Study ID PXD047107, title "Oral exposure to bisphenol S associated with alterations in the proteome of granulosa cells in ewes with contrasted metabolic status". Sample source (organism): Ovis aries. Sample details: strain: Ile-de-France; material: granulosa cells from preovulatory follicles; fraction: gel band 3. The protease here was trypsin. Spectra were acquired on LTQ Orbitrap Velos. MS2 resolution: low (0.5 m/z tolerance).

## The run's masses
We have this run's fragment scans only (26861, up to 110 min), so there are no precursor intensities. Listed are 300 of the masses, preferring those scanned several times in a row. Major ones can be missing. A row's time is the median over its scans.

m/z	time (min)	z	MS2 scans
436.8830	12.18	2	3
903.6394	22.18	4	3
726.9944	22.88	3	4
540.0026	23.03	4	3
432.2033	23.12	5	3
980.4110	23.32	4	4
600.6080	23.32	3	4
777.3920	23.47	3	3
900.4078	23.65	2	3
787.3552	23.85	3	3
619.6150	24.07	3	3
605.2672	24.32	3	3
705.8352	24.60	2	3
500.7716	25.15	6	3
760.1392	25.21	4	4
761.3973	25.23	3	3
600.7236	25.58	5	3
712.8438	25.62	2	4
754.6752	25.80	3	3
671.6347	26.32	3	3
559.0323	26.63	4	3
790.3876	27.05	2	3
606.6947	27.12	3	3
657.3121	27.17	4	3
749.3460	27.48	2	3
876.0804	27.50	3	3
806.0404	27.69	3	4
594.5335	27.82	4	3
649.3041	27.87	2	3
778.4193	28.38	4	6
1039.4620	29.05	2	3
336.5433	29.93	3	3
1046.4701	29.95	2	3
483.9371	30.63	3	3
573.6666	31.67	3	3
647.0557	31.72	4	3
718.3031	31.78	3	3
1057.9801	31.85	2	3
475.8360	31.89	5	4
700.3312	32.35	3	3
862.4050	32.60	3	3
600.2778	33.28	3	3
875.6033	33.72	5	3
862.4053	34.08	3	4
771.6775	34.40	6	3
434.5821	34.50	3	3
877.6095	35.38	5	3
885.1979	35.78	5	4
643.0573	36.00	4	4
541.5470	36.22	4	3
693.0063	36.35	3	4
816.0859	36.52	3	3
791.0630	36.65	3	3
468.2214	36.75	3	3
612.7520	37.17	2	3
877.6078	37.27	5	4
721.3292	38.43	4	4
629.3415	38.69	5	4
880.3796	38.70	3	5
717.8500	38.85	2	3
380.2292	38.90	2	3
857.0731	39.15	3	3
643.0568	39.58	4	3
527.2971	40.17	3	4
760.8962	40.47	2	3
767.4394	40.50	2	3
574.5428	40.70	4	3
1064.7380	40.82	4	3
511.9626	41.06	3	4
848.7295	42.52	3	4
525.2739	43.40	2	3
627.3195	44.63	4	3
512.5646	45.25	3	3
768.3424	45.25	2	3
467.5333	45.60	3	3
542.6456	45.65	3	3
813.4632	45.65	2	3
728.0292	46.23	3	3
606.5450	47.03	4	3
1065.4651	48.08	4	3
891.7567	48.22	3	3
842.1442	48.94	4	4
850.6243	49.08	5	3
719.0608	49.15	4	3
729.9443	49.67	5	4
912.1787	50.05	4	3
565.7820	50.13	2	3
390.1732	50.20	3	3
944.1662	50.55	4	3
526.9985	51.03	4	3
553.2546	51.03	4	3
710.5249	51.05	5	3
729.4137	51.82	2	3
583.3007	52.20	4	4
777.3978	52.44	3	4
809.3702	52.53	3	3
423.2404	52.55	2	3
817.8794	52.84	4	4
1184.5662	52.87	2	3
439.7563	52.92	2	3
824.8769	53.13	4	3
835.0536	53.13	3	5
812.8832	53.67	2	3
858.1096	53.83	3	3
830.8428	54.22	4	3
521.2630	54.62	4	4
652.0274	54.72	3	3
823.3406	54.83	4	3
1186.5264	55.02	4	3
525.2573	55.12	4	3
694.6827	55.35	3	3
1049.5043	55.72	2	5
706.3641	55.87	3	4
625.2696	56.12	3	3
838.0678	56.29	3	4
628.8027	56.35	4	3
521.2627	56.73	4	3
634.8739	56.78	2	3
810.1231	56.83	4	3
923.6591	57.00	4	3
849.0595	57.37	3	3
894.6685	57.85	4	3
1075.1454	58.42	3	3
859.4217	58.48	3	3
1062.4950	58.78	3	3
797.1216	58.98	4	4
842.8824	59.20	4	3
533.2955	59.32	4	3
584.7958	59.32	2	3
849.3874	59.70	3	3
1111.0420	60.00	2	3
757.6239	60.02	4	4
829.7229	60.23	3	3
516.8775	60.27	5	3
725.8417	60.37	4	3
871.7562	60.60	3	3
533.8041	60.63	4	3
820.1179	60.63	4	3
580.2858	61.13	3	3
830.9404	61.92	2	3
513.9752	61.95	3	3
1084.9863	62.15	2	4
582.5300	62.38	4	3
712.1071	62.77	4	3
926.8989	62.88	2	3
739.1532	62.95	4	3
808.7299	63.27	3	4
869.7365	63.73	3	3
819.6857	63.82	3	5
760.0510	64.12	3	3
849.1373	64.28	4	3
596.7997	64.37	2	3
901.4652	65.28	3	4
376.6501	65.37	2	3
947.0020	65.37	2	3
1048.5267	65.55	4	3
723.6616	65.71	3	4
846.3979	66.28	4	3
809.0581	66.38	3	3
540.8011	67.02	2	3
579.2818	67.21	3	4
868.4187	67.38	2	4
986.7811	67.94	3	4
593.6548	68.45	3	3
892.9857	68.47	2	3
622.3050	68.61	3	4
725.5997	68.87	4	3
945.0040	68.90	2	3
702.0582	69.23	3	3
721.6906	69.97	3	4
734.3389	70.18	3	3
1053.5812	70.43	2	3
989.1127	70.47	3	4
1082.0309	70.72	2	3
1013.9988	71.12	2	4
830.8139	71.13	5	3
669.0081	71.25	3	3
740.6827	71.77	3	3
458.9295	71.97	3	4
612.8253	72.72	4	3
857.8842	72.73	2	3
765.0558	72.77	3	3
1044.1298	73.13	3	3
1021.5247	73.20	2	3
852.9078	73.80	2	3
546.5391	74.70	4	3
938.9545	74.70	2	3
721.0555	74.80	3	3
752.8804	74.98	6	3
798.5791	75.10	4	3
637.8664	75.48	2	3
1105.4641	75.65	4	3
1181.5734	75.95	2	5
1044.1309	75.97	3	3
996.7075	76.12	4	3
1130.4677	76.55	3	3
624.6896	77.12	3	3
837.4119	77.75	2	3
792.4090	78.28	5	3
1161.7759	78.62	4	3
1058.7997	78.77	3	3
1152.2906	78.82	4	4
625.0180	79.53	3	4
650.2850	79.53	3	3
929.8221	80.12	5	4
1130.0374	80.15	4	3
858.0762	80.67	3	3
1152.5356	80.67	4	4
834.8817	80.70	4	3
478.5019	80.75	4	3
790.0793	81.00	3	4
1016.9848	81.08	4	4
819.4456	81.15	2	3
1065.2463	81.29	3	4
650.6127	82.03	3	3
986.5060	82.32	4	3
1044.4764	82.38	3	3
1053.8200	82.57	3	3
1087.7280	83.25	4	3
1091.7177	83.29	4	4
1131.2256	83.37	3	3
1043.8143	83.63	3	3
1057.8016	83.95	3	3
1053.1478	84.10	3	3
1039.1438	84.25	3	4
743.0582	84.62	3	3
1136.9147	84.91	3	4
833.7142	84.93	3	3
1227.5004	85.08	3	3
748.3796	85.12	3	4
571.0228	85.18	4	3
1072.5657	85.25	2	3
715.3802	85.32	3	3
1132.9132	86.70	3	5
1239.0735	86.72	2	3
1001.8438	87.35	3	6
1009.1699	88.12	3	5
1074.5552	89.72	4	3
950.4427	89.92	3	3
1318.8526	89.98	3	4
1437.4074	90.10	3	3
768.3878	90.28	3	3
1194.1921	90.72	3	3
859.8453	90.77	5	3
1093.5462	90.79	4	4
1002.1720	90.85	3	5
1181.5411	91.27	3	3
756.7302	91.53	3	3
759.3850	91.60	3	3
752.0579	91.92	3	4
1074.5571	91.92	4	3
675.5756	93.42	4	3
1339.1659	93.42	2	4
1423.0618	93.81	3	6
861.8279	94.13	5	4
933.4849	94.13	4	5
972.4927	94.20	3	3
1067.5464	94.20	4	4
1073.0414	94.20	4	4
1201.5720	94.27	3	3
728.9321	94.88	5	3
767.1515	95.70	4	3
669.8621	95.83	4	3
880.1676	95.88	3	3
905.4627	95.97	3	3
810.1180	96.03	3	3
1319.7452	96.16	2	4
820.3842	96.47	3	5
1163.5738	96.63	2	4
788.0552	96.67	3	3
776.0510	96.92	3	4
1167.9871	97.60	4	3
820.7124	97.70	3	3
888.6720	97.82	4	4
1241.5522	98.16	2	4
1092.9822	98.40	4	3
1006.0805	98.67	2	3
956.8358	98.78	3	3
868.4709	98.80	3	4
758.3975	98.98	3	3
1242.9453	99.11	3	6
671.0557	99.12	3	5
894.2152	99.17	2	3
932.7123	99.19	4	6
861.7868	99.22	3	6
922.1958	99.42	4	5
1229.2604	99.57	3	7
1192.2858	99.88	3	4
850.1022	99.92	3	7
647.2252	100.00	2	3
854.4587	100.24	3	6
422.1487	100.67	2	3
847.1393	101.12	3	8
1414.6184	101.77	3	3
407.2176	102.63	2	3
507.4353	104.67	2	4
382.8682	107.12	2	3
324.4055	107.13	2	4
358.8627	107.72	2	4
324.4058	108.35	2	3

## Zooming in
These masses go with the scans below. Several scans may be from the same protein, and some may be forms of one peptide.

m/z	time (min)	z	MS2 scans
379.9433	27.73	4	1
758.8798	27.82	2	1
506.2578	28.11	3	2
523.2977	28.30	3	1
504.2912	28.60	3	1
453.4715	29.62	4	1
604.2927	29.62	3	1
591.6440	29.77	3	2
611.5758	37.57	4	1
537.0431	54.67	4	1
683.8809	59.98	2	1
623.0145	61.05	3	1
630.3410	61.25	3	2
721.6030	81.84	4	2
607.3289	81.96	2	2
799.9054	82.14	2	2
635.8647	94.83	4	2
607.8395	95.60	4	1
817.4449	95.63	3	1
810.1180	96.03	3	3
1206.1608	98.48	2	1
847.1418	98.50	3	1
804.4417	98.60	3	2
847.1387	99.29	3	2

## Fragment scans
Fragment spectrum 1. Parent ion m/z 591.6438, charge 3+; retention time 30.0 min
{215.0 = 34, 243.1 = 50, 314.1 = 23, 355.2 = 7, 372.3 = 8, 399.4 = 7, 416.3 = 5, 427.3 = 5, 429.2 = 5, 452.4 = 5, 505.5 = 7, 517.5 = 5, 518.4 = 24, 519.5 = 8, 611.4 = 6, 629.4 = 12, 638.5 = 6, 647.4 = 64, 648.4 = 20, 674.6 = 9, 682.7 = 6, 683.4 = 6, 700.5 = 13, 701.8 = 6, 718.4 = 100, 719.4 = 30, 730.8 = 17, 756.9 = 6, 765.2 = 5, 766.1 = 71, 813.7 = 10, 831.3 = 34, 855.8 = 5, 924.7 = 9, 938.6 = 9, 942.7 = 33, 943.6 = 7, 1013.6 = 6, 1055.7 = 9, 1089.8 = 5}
Peak annotations:
355.2	y_3
518.4	y_4
647.4	y_5
718.4	y_6
831.3	y_7
416.3	y_7²⁺
1089.8	y_11
730.8	y_14²⁺
766.1	y_15²⁺
243.1	b_2
314.1	b_3
427.3	b_4
855.8	b_9
942.7	b_10
1055.7	b_11
629.4	y_5-H2O
700.5	y_6-H2O
756.9	y_15-H2O²⁺
924.7	b_10-H2O
215.0	a_2
813.7	b_16²⁺ or y_7-H2O
519.5	y_4+i
648.4	y_5+i
719.4	y_6+i
943.6	b_10+i
Likeliest peptide: LEALKEGGGSLAEYHAK
P(correct): 0.99
From: Apolipoprotein A1 (APOA1, A0AC11CS51)

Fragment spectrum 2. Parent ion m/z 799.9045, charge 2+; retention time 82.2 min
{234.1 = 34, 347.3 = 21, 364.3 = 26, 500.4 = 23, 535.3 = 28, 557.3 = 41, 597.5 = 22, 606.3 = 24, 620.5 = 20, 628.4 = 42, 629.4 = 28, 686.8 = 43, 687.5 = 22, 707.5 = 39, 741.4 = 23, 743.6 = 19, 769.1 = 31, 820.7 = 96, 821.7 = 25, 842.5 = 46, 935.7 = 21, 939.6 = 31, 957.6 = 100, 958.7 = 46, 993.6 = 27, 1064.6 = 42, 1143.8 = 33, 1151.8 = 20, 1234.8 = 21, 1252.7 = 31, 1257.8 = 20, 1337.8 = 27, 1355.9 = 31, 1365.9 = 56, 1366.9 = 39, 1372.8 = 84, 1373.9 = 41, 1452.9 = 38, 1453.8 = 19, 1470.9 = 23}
Peak annotations: none
Likeliest peptide: unassigned

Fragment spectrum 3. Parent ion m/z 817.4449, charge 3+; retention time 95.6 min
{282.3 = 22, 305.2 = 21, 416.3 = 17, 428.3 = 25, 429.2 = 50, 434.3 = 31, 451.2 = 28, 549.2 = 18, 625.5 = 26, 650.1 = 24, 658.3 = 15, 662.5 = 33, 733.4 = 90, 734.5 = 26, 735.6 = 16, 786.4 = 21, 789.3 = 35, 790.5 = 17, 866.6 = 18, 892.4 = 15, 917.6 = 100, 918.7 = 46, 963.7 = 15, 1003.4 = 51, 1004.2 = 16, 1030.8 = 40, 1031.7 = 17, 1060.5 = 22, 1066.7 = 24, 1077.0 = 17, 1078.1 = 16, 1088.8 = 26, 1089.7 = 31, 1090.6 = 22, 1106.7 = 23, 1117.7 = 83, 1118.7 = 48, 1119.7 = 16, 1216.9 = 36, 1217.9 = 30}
Peak annotations:
305.2	y_3
434.3	y_4
662.5	y_6
733.4	y_7
917.6	y_9
1030.8	y_10
1117.7	y_11
1216.9	y_12
1003.4	y_19²⁺
1077.0	y_20²⁺
1106.7	b_10
416.3	y_4-H2O
282.3	b_3-NH3
428.3	b_4-H2O
625.5	b_6-NH3
734.5	y_7+i
918.7	y_9+i
1031.7	y_10+i
1118.7	y_11+i
1217.9	y_12+i
Likeliest peptide: QGLM[Oxidation]PVLESLKVSILAAIDEASK + a sodium ion in place of a proton (+21.982 Da) (site open)
P(correct): 0.90
From: Apolipoprotein A1 (APOA1, A0AC11CS51)

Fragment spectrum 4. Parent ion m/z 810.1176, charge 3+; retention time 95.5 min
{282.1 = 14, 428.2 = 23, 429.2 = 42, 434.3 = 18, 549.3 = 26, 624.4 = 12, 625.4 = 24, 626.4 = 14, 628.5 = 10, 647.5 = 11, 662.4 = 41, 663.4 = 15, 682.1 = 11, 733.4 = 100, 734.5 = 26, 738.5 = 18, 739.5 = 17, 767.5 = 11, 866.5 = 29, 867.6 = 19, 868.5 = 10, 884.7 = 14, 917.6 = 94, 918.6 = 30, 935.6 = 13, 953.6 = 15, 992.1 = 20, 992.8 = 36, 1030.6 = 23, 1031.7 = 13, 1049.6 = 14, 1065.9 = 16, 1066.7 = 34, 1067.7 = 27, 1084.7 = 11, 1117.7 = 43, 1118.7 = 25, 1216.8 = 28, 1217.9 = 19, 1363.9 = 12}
Against scan 3, this peptide measures about 21.98 Da lighter. The peaks in common include scan 3's y_4, y_6, y_7, y_9, y_10, y_11 and y_12. Shifted by that mass, divided by the ion's charge: that scan's b_10 to 1084.7, y_19²⁺ to 992.1, y_20²⁺ to 1065.9.
Peak annotations:
434.3	y_4
549.3	y_5
662.4	y_6
733.4	y_7
917.6	y_9
1030.6	y_10
1117.7	y_11
1216.8	y_12
992.1	y_19²⁺
1065.9	y_20²⁺
767.5	y_22³⁺
1084.7	b_10
282.1	b_3-NH3
428.2	b_4-H2O
429.2	b_4-NH3
624.4	b_6-H2O
625.4	b_6-NH3
738.5	b_7-NH3
866.5	b_8-H2O
953.6	b_9-H2O
1066.7	b_10-H2O
647.5	b_12-H2O²⁺
663.4	y_6+i
734.5	y_7+i
867.6	b_8-H2O+i
918.6	y_9+i
1031.7	y_10+i
1067.7	b_10-H2O+i
1118.7	y_11+i
1217.9	y_12+i
Likeliest peptide: QGLM[Oxidation]PVLESLKVSILAAIDEASK
P(correct): 0.99
From: Apolipoprotein A1 (APOA1, A0AC11CS51)

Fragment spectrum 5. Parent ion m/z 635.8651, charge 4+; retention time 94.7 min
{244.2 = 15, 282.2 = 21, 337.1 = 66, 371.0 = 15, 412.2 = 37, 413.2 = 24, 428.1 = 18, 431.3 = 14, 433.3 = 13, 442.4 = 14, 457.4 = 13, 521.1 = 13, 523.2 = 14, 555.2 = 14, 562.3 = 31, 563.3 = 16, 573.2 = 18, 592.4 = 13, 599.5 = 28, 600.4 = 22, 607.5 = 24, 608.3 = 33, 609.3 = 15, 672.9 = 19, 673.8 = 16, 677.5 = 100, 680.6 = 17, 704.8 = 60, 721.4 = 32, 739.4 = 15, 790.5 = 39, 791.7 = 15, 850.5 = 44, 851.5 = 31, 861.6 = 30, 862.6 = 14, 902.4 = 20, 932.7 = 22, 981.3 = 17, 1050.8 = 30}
Peak annotations:
433.3	y_4
562.3	y_5
677.5	y_6
790.5	y_7
861.6	y_8
431.3	y_8²⁺
672.9	y_13²⁺
704.8	y_20³⁺
739.4	b_7
608.3	b_6-H2O
721.4	b_7-H2O
850.5	b_8-H2O
1050.8	b_10-H2O
981.3	b_19-H2O²⁺
932.7	y_9 or b_18²⁺
609.3	b_6-H2O+i
791.7	y_7+i
862.6	y_8+i
Likeliest peptide: QGLMPVLESLKVSILAAIDEASKK
P(correct): 0.90
From: Apolipoprotein A1 (APOA1, A0AC11CS51)

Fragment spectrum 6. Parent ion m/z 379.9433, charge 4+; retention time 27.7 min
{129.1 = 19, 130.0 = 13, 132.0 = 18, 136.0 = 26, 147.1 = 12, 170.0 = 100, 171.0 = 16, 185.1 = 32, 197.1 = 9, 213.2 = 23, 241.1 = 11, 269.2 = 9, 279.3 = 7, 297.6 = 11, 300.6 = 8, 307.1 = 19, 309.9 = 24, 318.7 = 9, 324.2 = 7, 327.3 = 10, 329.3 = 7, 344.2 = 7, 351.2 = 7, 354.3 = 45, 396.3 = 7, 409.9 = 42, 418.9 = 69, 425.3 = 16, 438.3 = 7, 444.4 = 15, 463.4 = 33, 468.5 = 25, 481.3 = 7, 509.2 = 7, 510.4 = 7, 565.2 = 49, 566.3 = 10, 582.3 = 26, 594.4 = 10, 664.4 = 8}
Peak annotations:
147.1	y_1
594.4	y_4
354.3	y_5²⁺
418.9	y_6²⁺
468.5	y_7²⁺
444.4	y_10³⁺
324.2	b_2
582.3	b_4
425.3	a_3
136.0	imm. Y
Likeliest peptide: WHEEVEIYRQK
P(correct): 0.99
From: Apolipoprotein A1 (APOA1, A0AC11CS51)

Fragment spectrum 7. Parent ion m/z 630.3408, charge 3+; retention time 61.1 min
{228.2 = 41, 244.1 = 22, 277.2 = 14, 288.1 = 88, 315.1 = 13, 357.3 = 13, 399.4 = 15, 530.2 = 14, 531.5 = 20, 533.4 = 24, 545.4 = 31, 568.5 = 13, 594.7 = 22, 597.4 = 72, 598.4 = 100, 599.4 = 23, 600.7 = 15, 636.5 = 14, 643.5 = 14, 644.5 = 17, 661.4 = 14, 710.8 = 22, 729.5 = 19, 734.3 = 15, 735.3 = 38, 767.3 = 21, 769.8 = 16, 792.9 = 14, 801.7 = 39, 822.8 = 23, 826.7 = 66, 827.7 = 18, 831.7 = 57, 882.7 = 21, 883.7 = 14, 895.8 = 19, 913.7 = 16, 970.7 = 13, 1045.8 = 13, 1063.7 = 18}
Peak annotations:
288.1	y_2
545.4	y_4
729.5	y_6
826.7	y_7
913.7	y_8
710.8	y_12²⁺
767.3	y_13²⁺
831.7	y_14²⁺
895.8	y_15²⁺
597.4	y_15³⁺
228.2	b_2
357.3	b_3
598.4	b_5
735.3	b_6
1063.7	b_9
801.7	b_14²⁺
399.4	y_3-H2O
599.4	b_5+i
827.7	y_7+i
Likeliest peptide: VQELQDKLSPLAQELR with a sodium ion in place of a proton (+21.982 Da); the site is not settled
P(correct): 0.90
From: Apolipoprotein A1 (APOA1, A0AC11CS51)

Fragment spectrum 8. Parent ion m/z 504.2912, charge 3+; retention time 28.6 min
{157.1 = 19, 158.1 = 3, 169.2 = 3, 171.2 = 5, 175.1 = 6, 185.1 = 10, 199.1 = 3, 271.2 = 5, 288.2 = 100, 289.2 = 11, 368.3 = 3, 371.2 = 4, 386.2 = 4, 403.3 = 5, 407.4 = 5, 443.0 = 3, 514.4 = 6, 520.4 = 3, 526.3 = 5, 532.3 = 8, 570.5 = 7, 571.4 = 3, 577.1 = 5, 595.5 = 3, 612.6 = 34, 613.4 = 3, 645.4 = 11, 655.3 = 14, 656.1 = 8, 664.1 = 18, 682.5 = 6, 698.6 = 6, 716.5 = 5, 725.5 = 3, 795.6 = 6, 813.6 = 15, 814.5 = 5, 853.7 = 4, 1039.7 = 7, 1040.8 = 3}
Peak annotations:
175.1	y_1
288.2	y_2
403.3	y_3
532.3	y_4
645.4	y_5
716.5	y_6
813.6	y_7
407.4	y_7²⁺
664.1	y_12²⁺
185.1	b_2
371.2	b_4
570.5	b_6
795.6	b_8
612.6	b_12²⁺
271.2	y_2-NH3
386.2	y_3-NH3
514.4	y_4-H2O
157.1	a_2 or y_1-H2O
655.3	y_12-H2O²⁺ or y_12-NH3²⁺
571.4	b_6+i
814.5	y_7+i
Likeliest peptide: ALGEKAKPALEDLR
P(correct): 0.99
From: Apolipoprotein A1 (APOA1, A0AC11CS51)

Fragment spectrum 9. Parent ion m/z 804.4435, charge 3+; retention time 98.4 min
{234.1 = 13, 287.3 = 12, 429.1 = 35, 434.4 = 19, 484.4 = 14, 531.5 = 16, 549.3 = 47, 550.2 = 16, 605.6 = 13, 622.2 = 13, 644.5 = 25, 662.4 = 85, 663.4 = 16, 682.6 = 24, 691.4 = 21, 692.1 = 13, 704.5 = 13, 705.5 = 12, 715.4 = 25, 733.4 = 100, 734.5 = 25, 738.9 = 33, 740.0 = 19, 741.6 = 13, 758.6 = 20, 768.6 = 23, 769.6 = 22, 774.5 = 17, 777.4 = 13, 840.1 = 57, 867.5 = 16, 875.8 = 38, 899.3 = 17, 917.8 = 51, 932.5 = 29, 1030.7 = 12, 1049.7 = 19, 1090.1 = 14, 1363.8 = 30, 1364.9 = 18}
Against scan 4, the neutral mass is about 17.02 Da lighter. Shared peaks include that scan's y_4, y_5, y_6, y_7, y_9 and y_10.
Peak annotations:
234.1	y_2
434.4	y_4
549.3	y_5
662.4	y_6
733.4	y_7
917.8	y_9
1030.7	y_10
429.1	b_4
867.5	b_8
691.4	b_13²⁺
840.1	b_16²⁺
875.8	b_17²⁺
932.5	b_18²⁺
287.3	y_3-H2O
644.5	y_6-H2O
715.4	y_7-H2O
1049.7	b_10-H2O
1363.8	b_13-H2O
682.6	b_13-H2O²⁺
738.9	b_14-H2O²⁺
550.2	y_5+i
663.4	y_6+i
734.5	y_7+i
1364.9	b_13-H2O+i
Likeliest peptide: [Gln->pyro-Glu]-QGLM[Oxidation]PVLESLKVSILAAIDEASK
P(correct): 0.90
From: Apolipoprotein A1 (APOA1, A0AC11CS51)

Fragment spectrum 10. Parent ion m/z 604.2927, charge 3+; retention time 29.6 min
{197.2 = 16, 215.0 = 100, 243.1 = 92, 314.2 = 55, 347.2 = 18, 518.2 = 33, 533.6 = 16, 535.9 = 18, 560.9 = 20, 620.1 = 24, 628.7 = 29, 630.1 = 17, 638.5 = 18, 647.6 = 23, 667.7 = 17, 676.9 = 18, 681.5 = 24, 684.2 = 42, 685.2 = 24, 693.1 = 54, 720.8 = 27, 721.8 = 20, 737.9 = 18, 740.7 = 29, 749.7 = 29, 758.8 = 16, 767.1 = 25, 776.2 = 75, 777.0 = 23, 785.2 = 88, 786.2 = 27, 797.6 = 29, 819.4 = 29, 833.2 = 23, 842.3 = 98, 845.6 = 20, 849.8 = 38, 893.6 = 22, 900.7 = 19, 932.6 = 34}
Against scan 1, this peptide measures about 37.95 Da heavier. Recurring here: scan 1's b_2, b_3 and y_4. Moved by the same mass, divided by the ion's charge: that scan's y_14²⁺ to 749.7, y_15²⁺ to 785.2.
Peak annotations:
518.2	y_4
628.7	y_12²⁺
693.1	y_13²⁺
749.7	y_14²⁺
785.2	y_15²⁺
849.8	y_16²⁺
243.1	b_2
314.2	b_3
647.6	b_13²⁺
797.6	b_15²⁺
833.2	b_16²⁺
638.5	b_13-H2O²⁺
215.0	a_2
Likeliest peptide: LEALKEGGGSLAEYHAK with a calcium ion in place of two protons (+37.947 Da) (unlocalised)
P(correct): 0.90
From: Apolipoprotein A1 (APOA1, A0AC11CS51)

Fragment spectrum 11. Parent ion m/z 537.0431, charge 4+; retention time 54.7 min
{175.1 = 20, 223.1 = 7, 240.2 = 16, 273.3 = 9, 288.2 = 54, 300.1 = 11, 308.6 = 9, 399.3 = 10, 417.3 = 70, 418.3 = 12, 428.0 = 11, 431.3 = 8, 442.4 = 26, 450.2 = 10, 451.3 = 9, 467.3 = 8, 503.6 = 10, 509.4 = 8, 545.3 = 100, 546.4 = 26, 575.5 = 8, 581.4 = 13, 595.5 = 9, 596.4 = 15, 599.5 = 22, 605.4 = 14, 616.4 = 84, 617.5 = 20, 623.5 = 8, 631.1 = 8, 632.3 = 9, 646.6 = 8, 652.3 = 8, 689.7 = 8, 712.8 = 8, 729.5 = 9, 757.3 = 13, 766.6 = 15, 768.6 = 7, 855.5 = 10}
Peak annotations:
175.1	y_1
288.2	y_2
417.3	y_3
545.3	y_4
273.3	y_4²⁺
616.4	y_5
729.5	y_6
646.6	y_11²⁺
431.3	y_11³⁺
428.0	b_7²⁺
399.3	y_3-H2O
240.2	b_2-NH3
467.3	b_4-NH3
596.4	b_5-NH3
418.3	y_3+i
546.4	y_4+i
617.5	y_5+i
Likeliest peptide: QKVQELQDKLSPLAQELR + a sodium ion in place of a proton (+21.982 Da) (site open)
P(correct): 0.40
From: Apolipoprotein A1 (APOA1, A0AC11CS51), if the peptide is right

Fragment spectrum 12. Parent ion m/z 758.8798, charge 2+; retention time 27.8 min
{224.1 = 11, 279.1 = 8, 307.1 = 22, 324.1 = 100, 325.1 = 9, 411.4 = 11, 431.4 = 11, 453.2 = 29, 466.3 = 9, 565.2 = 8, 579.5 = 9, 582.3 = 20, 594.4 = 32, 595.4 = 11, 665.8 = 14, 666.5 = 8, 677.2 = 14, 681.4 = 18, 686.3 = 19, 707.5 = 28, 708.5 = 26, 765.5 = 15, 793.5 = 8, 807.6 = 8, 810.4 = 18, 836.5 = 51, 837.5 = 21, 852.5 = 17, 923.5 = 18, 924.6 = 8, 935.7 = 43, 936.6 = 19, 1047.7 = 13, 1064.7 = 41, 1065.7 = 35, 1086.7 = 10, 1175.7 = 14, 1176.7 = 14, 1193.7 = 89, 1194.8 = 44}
The same neutral mass as scan 6, at another charge and at about the same time. The peaks in common include scan 6's b_2, b_4 and y_4.
Peak annotations:
431.4	y_3
594.4	y_4
707.5	y_5
836.5	y_6
935.7	y_7
1064.7	y_8
1193.7	y_9
324.1	b_2
453.2	b_3
582.3	b_4
681.4	b_5
810.4	b_6
923.5	b_7
1086.7	b_8
1047.7	y_8-NH3
1175.7	y_9-H2O
1176.7	y_9-NH3
565.2	b_4-NH3
595.4	y_4+i
837.5	y_6+i
924.6	b_7+i
936.6	y_7+i
1065.7	y_8+i
1194.8	y_9+i
Likeliest peptide: WHEEVEIYRQK
P(correct): 0.99
From: Apolipoprotein A1 (APOA1, A0AC11CS51)

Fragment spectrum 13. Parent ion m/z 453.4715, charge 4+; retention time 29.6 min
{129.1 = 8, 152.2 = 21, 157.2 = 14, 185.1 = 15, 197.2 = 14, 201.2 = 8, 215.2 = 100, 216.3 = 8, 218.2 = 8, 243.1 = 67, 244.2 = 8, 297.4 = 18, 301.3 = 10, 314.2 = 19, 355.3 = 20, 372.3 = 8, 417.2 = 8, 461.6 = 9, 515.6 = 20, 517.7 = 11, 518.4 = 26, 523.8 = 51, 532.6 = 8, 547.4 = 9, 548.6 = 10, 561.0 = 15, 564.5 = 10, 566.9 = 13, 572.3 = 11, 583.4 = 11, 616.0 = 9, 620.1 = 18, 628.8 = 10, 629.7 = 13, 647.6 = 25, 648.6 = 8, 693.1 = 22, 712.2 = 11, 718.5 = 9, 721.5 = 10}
The same neutral mass as scan 10, in a different charge state and at about the same time. The peaks in common include scan 10's b_2, b_3, b_13²⁺, y_4, y_12²⁺ and y_13²⁺.
Peak annotations:
218.2	y_2
355.3	y_3
518.4	y_4
718.5	y_6
628.8	y_12²⁺
693.1	y_13²⁺
523.8	y_15³⁺
243.1	b_2
314.2	b_3
547.4	b_11²⁺
647.6	b_13²⁺
201.2	y_2-NH3
215.2	a_2
Likeliest peptide: LEALKEGGGSLAEYHAK plus a calcium ion in place of two protons (+37.947 Da), site not determined
P(correct): 0.90
From: Apolipoprotein A1 (APOA1, A0AC11CS51)

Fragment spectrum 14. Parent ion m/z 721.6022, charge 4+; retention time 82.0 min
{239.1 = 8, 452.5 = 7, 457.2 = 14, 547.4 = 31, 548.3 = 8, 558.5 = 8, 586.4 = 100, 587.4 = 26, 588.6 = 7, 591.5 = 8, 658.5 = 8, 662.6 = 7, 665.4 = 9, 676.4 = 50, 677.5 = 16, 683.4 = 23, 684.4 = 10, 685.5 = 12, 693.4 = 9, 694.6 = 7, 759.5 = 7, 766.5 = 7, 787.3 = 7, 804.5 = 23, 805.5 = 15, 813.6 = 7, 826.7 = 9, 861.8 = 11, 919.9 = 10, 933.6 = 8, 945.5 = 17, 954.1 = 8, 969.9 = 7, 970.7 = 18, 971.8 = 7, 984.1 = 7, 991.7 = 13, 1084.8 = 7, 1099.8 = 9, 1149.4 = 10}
Peak annotations:
547.4	y_5
676.4	y_6
804.5	y_7
1084.8	y_9
683.4	b_6
693.4	b_12²⁺
813.6	b_20³⁺
658.5	y_6-H2O
239.1	b_2-NH3
665.4	b_6-H2O
548.3	y_5+i
677.5	y_6+i
684.4	b_6+i
805.5	y_7+i
Likeliest peptide: VREQLGPVTQEFWDNLEKETASLR + a calcium ion in place of two protons (+37.947 Da) (site open)
P(correct): 0.40
From: Apolipoprotein A1 (APOA1, A0AC11CS51), if the peptide is right

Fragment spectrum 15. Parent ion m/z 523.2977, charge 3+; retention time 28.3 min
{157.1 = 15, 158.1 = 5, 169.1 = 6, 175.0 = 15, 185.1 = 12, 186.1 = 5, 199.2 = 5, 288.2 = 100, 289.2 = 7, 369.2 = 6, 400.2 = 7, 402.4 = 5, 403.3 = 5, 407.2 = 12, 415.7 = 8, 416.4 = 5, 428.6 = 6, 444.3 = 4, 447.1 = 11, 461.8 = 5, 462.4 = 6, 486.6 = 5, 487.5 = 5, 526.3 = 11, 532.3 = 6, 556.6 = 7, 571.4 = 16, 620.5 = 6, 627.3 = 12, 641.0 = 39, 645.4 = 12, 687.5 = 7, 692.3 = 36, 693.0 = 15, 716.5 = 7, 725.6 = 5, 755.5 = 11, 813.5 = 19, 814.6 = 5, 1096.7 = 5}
Relative to scan 8, the neutral mass is about 57.02 Da heavier. Recurring here: scan 8's y_1, y_2, y_3, y_4, y_5, y_6, y_7 and y_7²⁺. Moved by the same mass, divided by the ion's charge: that scan's b_6 to 627.3, b_12²⁺ to 641.0, y_12²⁺ to 692.3.
Peak annotations:
175.0	y_1
288.2	y_2
403.3	y_3
532.3	y_4
645.4	y_5
716.5	y_6
813.5	y_7
407.2	y_7²⁺
400.2	y_10³⁺
692.3	y_12²⁺
185.1	b_2
627.3	b_6
755.5	b_7
641.0	b_12²⁺
369.2	b_7-H2O²⁺
157.1	a_2 or y_1-H2O
814.6	y_7+i
Likeliest peptide: ALGEK[Carbamidomethyl]AKPALEDLR
P(correct): 0.50
Next best: ALGE[Carbamidomethyl]KAKPALEDLR (0.15); ALGEKAK[Carbamidomethyl]PALEDLR (0.05)
From: Apolipoprotein A1 (APOA1, A0AC11CS51), if the peptide is right

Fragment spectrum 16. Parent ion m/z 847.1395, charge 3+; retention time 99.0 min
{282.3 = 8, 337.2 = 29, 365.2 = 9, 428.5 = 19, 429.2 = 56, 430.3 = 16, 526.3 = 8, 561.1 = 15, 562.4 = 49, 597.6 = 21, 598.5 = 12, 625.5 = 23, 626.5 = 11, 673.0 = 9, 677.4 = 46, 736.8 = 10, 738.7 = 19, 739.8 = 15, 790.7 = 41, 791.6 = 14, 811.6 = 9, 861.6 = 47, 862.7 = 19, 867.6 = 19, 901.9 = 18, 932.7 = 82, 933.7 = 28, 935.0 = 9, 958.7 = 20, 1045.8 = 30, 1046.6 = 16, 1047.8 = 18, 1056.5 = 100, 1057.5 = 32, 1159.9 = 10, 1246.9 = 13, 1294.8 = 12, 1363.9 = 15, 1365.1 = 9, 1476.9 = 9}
Against scan 9, the neutral mass is about 128.09 Da heavier. Shared peaks include scan 9's b_4 and b_8. Shifted by that mass: that scan's y_4 to 562.4 (y_5 here), y_5 to 677.4 (y_6 here), y_6 to 790.7 (y_7 here), y_7 to 861.6 (y_8 here), y_9 to 1045.8 (y_10 here).
Peak annotations:
562.4	y_5
677.4	y_6
790.7	y_7
861.6	y_8
932.7	y_9
1045.8	y_10
673.0	y_13²⁺
901.9	y_17²⁺
1056.5	y_20²⁺
282.3	b_3
429.2	b_4
526.3	b_5
625.5	b_6
738.7	b_7
867.6	b_8
1294.8	b_12
1363.9	b_13-H2O
1476.9	b_14-H2O
430.3	b_4+i
626.5	b_6+i
791.6	y_7+i
862.7	y_8+i
933.7	y_9+i
1046.6	y_10+i
Likeliest peptide: [Gln->pyro-Glu]-QGLM[Oxidation]PVLESLKVSILAAIDEASKK
P(correct): 0.99
From: Apolipoprotein A1 (APOA1, A0AC11CS51)

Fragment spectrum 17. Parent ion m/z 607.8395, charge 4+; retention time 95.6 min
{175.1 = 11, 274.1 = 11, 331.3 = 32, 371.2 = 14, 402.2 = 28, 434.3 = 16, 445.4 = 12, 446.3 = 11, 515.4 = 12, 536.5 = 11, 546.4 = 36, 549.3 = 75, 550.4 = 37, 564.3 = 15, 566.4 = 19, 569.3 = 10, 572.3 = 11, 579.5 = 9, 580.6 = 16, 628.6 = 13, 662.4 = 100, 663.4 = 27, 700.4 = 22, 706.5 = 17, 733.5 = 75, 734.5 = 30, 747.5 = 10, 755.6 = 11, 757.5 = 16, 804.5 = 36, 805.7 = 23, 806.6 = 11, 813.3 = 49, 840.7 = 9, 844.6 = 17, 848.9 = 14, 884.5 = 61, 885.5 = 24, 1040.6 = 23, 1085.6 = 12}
The same neutral mass as scan 4, at another charge and at about the same time. Recurring here: scan 4's y_4, y_5, y_6 and y_7.
Peak annotations:
434.3	y_4
549.3	y_5
662.4	y_6
733.5	y_7
804.5	y_8
755.6	b_7
884.5	b_8
813.3	b_15²⁺
848.9	b_16²⁺
747.5	b_14-H2O²⁺
663.4	y_6+i
734.5	y_7+i
885.5	b_8+i
Likeliest peptide: QGLM[Oxidation]PVLESLKVSILAAIDEASK
P(correct): 0.90
From: Apolipoprotein A1 (APOA1, A0AC11CS51)

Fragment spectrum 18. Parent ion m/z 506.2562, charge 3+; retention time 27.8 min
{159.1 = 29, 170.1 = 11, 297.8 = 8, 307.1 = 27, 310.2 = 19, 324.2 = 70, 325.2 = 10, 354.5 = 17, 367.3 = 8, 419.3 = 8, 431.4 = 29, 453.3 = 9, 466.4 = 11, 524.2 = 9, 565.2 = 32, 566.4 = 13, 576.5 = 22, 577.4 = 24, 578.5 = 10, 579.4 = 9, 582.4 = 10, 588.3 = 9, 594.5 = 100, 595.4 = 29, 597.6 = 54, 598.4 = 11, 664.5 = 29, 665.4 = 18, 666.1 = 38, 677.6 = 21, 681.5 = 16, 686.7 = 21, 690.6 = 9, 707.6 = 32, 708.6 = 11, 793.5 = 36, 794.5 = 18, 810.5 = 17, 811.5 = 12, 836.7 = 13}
The same neutral mass as scan 12, in a different charge state and at about the same time. Shared peaks include that scan's b_3, b_4, b_5, b_6, y_3, y_4, y_5 and y_6.
Peak annotations:
431.4	y_3
594.5	y_4
297.8	y_4²⁺
707.6	y_5
354.5	y_5²⁺
836.7	y_6
597.6	y_9²⁺
666.1	y_10²⁺
324.2	b_2
453.3	b_3
582.4	b_4
681.5	b_5
810.5	b_6
577.4	y_4-NH3
578.5	y_4-NH3+i
595.4	y_4+i
708.6	y_5+i
Likeliest peptide: WHEEVEIYRQK
P(correct): 0.99
From: Apolipoprotein A1 (APOA1, A0AC11CS51)

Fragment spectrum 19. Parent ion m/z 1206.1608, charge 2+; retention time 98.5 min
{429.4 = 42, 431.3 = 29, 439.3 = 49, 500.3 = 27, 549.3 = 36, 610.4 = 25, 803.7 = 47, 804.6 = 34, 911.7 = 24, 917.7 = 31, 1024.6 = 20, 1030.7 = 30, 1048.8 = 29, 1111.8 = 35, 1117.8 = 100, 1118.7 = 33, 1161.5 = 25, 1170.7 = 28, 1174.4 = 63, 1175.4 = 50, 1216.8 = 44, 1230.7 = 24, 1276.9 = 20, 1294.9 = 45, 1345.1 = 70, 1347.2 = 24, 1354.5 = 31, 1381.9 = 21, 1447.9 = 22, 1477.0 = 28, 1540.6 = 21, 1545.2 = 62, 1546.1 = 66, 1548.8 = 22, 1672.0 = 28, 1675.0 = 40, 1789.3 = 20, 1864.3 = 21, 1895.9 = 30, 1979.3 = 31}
The same neutral mass as scan 9, in a different charge state and at about the same time. Recurring here: scan 9's b_4, y_5, y_9 and y_10.
Peak annotations:
549.3	y_5
917.7	y_9
1030.7	y_10
1117.8	y_11
1216.8	y_12
1345.1	y_13
1545.2	y_15
429.4	b_4
1294.9	b_12
1381.9	b_13
1276.9	b_12-H2O
1477.0	b_14-H2O
1118.7	y_11+i
1546.1	y_15+i
Likeliest peptide: [Gln->pyro-Glu]-QGLM[Oxidation]PVLESLKVSILAAIDEASK
P(correct): 0.90
From: Apolipoprotein A1 (APOA1, A0AC11CS51)

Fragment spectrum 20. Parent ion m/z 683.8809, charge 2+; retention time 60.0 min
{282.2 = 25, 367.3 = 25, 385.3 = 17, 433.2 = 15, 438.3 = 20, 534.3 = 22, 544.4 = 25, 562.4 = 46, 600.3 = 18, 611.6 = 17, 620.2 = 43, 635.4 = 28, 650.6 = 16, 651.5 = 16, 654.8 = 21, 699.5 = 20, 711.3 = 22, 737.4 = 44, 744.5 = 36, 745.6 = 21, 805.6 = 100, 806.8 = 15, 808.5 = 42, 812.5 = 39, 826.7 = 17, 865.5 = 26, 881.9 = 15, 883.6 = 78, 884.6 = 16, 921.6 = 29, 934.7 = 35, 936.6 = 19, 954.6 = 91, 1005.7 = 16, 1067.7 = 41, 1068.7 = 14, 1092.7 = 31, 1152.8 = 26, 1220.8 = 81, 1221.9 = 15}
Peak annotations:
562.4	y_5
699.5	y_6
812.5	y_7
883.6	y_8
954.6	y_9
1067.7	y_10
534.3	y_10²⁺
805.6	b_8
934.7	b_9
1005.7	b_10
1092.7	b_11
1220.8	b_12
544.4	y_5-H2O
865.5	y_8-H2O
936.6	y_9-H2O
282.2	b_3-H2O
650.6	b_7-H2O
385.3	a_4
806.8	b_8+i
884.6	y_8+i
1068.7	y_10+i
1221.9	b_12+i
Likeliest peptide: VSILAAIDEASKK and a sodium ion in place of a proton (+21.982 Da), position not fixed by the fragments
P(correct): 0.90
From: Apolipoprotein A1 (APOA1, A0AC11CS51)

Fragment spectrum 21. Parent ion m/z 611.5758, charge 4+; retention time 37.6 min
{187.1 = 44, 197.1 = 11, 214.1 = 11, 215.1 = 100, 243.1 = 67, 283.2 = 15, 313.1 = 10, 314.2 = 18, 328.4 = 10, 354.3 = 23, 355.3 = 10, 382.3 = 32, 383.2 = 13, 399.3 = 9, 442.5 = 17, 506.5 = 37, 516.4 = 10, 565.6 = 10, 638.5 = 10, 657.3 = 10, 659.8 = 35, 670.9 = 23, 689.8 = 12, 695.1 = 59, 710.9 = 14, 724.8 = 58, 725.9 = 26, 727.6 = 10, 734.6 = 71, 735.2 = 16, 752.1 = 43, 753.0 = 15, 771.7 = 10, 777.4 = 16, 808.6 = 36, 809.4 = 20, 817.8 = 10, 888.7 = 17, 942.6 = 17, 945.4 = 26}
Relative to scan 1, the neutral mass is about 670.36 Da heavier. Shared peaks include scan 1's b_2, b_3 and b_10.
Peak annotations:
888.7	y_8
659.8	y_11²⁺
695.1	y_12²⁺
945.4	y_18²⁺
710.9	y_20³⁺
734.6	y_21³⁺
243.1	b_2
314.2	b_3
942.6	b_10
215.1	a_2
399.3	a_4
Likeliest peptide: LEALKEGGGSLAEYHAKATEQLK
P(correct): 0.99
From: Apolipoprotein A1 (APOA1, A0AC11CS51)

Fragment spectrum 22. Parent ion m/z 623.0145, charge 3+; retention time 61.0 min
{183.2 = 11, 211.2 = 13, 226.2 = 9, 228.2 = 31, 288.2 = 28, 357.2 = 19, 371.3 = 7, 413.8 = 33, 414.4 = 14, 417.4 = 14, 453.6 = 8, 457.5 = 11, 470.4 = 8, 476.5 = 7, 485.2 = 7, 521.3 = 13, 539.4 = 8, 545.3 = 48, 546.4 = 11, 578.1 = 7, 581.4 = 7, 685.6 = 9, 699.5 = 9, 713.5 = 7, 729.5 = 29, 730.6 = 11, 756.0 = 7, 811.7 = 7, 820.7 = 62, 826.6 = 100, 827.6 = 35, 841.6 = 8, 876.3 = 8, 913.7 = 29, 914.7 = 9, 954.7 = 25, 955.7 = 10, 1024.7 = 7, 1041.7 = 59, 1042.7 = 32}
Against scan 7, this peptide measures about 21.98 Da lighter. Shared peaks include that scan's b_2, b_3, y_2, y_4, y_6, y_7 and y_8. Moved by the same mass, divided by the ion's charge: that scan's b_6 to 713.5, b_9 to 1041.7, y_12²⁺ to 699.5, y_13²⁺ to 756.0, y_14²⁺ to 820.7.
Peak annotations:
288.2	y_2
417.4	y_3
545.3	y_4
729.5	y_6
826.6	y_7
413.8	y_7²⁺
913.7	y_8
457.5	y_8²⁺
578.1	y_10²⁺
699.5	y_12²⁺
756.0	y_13²⁺
820.7	y_14²⁺
228.2	b_2
357.2	b_3
470.4	b_4
713.5	b_6
841.6	b_7
954.7	b_8
1041.7	b_9
521.3	b_9²⁺
811.7	y_14-H2O²⁺
211.2	b_2-NH3
581.4	b_5-NH3
1024.7	b_9-NH3
546.4	y_4+i
730.6	y_6+i
827.6	y_7+i
914.7	y_8+i
955.7	b_8+i
1042.7	b_9+i
Likeliest peptide: VQELQDKLSPLAQELR
P(correct): 0.99
From: Apolipoprotein A1 (APOA1, A0AC11CS51)

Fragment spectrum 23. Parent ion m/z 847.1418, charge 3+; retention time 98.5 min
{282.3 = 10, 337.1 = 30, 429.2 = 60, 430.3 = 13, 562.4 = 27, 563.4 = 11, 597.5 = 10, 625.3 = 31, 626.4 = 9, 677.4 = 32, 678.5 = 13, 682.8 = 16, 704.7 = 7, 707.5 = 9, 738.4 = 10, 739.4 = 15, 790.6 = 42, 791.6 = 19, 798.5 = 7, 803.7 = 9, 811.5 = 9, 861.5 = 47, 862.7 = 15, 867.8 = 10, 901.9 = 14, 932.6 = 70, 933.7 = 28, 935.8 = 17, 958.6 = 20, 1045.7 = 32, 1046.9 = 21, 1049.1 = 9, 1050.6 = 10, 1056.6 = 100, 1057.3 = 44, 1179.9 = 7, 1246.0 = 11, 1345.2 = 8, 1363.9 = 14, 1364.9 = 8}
Same precursor as scan 16. Shared peaks include scan 16's y_5, y_6, y_7, y_8, y_9, y_10, y_17²⁺ and y_20²⁺.
Peak annotations:
562.4	y_5
677.4	y_6
790.6	y_7
861.5	y_8
932.6	y_9
1045.7	y_10
901.9	y_17²⁺
958.6	y_18²⁺
1056.6	y_20²⁺
704.7	y_20³⁺
282.3	b_3
429.2	b_4
625.3	b_6
738.4	b_7
798.5	b_23³⁺
1050.6	b_10-NH3
430.3	b_4+i
563.4	y_5+i
626.4	b_6+i
678.5	y_6+i
791.6	y_7+i
862.7	y_8+i
933.7	y_9+i
1046.9	y_10+i
Likeliest peptide: [Gln->pyro-Glu]-QGLM[Oxidation]PVLESLKVSILAAIDEASKK
P(correct): 0.99
From: Apolipoprotein A1 (APOA1, A0AC11CS51)

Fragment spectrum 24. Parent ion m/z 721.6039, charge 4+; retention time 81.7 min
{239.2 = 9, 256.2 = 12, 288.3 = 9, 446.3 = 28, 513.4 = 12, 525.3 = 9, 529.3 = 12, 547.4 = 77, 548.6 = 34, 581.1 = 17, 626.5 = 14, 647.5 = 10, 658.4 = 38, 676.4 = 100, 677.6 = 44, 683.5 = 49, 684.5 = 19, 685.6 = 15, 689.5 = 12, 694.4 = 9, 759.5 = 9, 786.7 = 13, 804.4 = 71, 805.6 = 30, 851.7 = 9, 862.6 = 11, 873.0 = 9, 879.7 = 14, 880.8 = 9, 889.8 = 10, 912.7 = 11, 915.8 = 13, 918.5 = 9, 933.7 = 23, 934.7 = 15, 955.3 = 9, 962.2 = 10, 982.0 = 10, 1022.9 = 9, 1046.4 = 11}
Peak annotations:
288.3	y_2
446.3	y_4
547.4	y_5
676.4	y_6
804.4	y_7
933.7	y_8
581.1	y_10²⁺
256.2	b_2
513.4	b_4
626.5	b_5
683.5	b_6
529.3	y_5-H2O
658.4	y_6-H2O
239.2	b_2-NH3
862.6	b_14²⁺ or b_8-NH3
879.7	b_8 or y_14-H2O²⁺
548.6	y_5+i
677.6	y_6+i
684.5	b_6+i
805.6	y_7+i
934.7	y_8+i
Likeliest peptide: VREQLGPVTQEFWDNLEKETASLR with a calcium ion in place of two protons (+37.947 Da); the site is not settled
P(correct): 0.90
From: Apolipoprotein A1 (APOA1, A0AC11CS51)

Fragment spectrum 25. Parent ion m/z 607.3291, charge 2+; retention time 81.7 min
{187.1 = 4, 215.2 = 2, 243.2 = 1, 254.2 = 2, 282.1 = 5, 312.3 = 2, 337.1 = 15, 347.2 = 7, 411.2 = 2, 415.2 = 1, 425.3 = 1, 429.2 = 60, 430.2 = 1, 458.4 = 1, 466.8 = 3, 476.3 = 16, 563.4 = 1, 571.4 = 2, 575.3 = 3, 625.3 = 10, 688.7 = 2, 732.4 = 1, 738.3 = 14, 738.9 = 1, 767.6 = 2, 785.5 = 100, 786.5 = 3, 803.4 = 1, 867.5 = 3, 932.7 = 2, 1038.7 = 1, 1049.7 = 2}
Against scan 16, the neutral mass is about 1325.75 Da lighter. Shared peaks include scan 16's b_3, b_4, b_6, b_7 and b_8.
Peak annotations:
347.2	y_3
476.3	y_4
785.5	y_7
466.8	y_8²⁺
282.1	b_3
429.2	b_4
625.3	b_6
738.3	b_7
867.5	b_8
254.2	a_3
430.2	b_4+i
786.5	y_7+i
Likeliest peptide: [Gln->pyro-Glu]-QGLM[Oxidation]PVLESLK
P(correct): 0.99
From: Apolipoprotein A1 (APOA1, A0AC11CS51)

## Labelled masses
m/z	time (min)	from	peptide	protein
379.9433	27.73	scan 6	WHEEVEIYRQK	APOA1
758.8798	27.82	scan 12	WHEEVEIYRQK	APOA1
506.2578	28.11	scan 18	WHEEVEIYRQK	APOA1
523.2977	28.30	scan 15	ALGEK[Carbamidomethyl]AKPALEDLR (uncertain)	APOA1, if the peptide is right
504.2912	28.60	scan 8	ALGEKAKPALEDLR	APOA1
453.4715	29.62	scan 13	LEALKEGGGSLAEYHAK plus a calcium ion in place of two protons (+37.947 Da), site not determined	APOA1
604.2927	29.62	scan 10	LEALKEGGGSLAEYHAK plus a calcium ion in place of two protons (+37.947 Da), site not determined	APOA1
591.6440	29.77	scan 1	LEALKEGGGSLAEYHAK	APOA1
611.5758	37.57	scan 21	LEALKEGGGSLAEYHAKATEQLK	APOA1
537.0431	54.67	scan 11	QKVQELQDKLSPLAQELR and a sodium ion in place of a proton (+21.982 Da), position not fixed by the fragments (only a guess)	APOA1, if the peptide is right
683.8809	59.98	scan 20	VSILAAIDEASKK, carrying a sodium ion in place of a proton (+21.982 Da) at an undetermined site	APOA1
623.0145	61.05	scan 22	VQELQDKLSPLAQELR	APOA1
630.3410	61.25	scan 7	VQELQDKLSPLAQELR with a sodium ion in place of a proton (+21.982 Da) (unlocalised)	APOA1
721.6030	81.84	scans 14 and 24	VREQLGPVTQEFWDNLEKETASLR, carrying a calcium ion in place of two protons (+37.947 Da) at an undetermined site	APOA1
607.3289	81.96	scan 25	[Gln->pyro-Glu]-QGLM[Oxidation]PVLESLK	APOA1
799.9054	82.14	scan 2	unknown	-
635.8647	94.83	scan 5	QGLMPVLESLKVSILAAIDEASKK	APOA1
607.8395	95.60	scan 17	QGLM[Oxidation]PVLESLKVSILAAIDEASK	APOA1
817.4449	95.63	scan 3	QGLM[Oxidation]PVLESLKVSILAAIDEASK + a sodium ion in place of a proton (+21.982 Da) (site open)	APOA1
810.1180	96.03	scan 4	QGLM[Oxidation]PVLESLKVSILAAIDEASK	APOA1
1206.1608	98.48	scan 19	[Gln->pyro-Glu]-QGLM[Oxidation]PVLESLKVSILAAIDEASK	APOA1
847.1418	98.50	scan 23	[Gln->pyro-Glu]-QGLM[Oxidation]PVLESLKVSILAAIDEASKK	APOA1
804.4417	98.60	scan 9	[Gln->pyro-Glu]-QGLM[Oxidation]PVLESLKVSILAAIDEASK	APOA1
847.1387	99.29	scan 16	[Gln->pyro-Glu]-QGLM[Oxidation]PVLESLKVSILAAIDEASKK	APOA1

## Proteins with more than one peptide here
- Scans 1, 3, 4, 5, 6, 7, 8, 9, 10, 12, 13, 16, 17, 18, 19, 20, 21, 22, 23, 24 and 25: 10 peptides of Apolipoprotein A1 (APOA1, A0AC11CS51). These scans cover residues 83-106, 131-157 and 186-246 of its 250 residues. Scans 11, 14 and 15 may belong here too.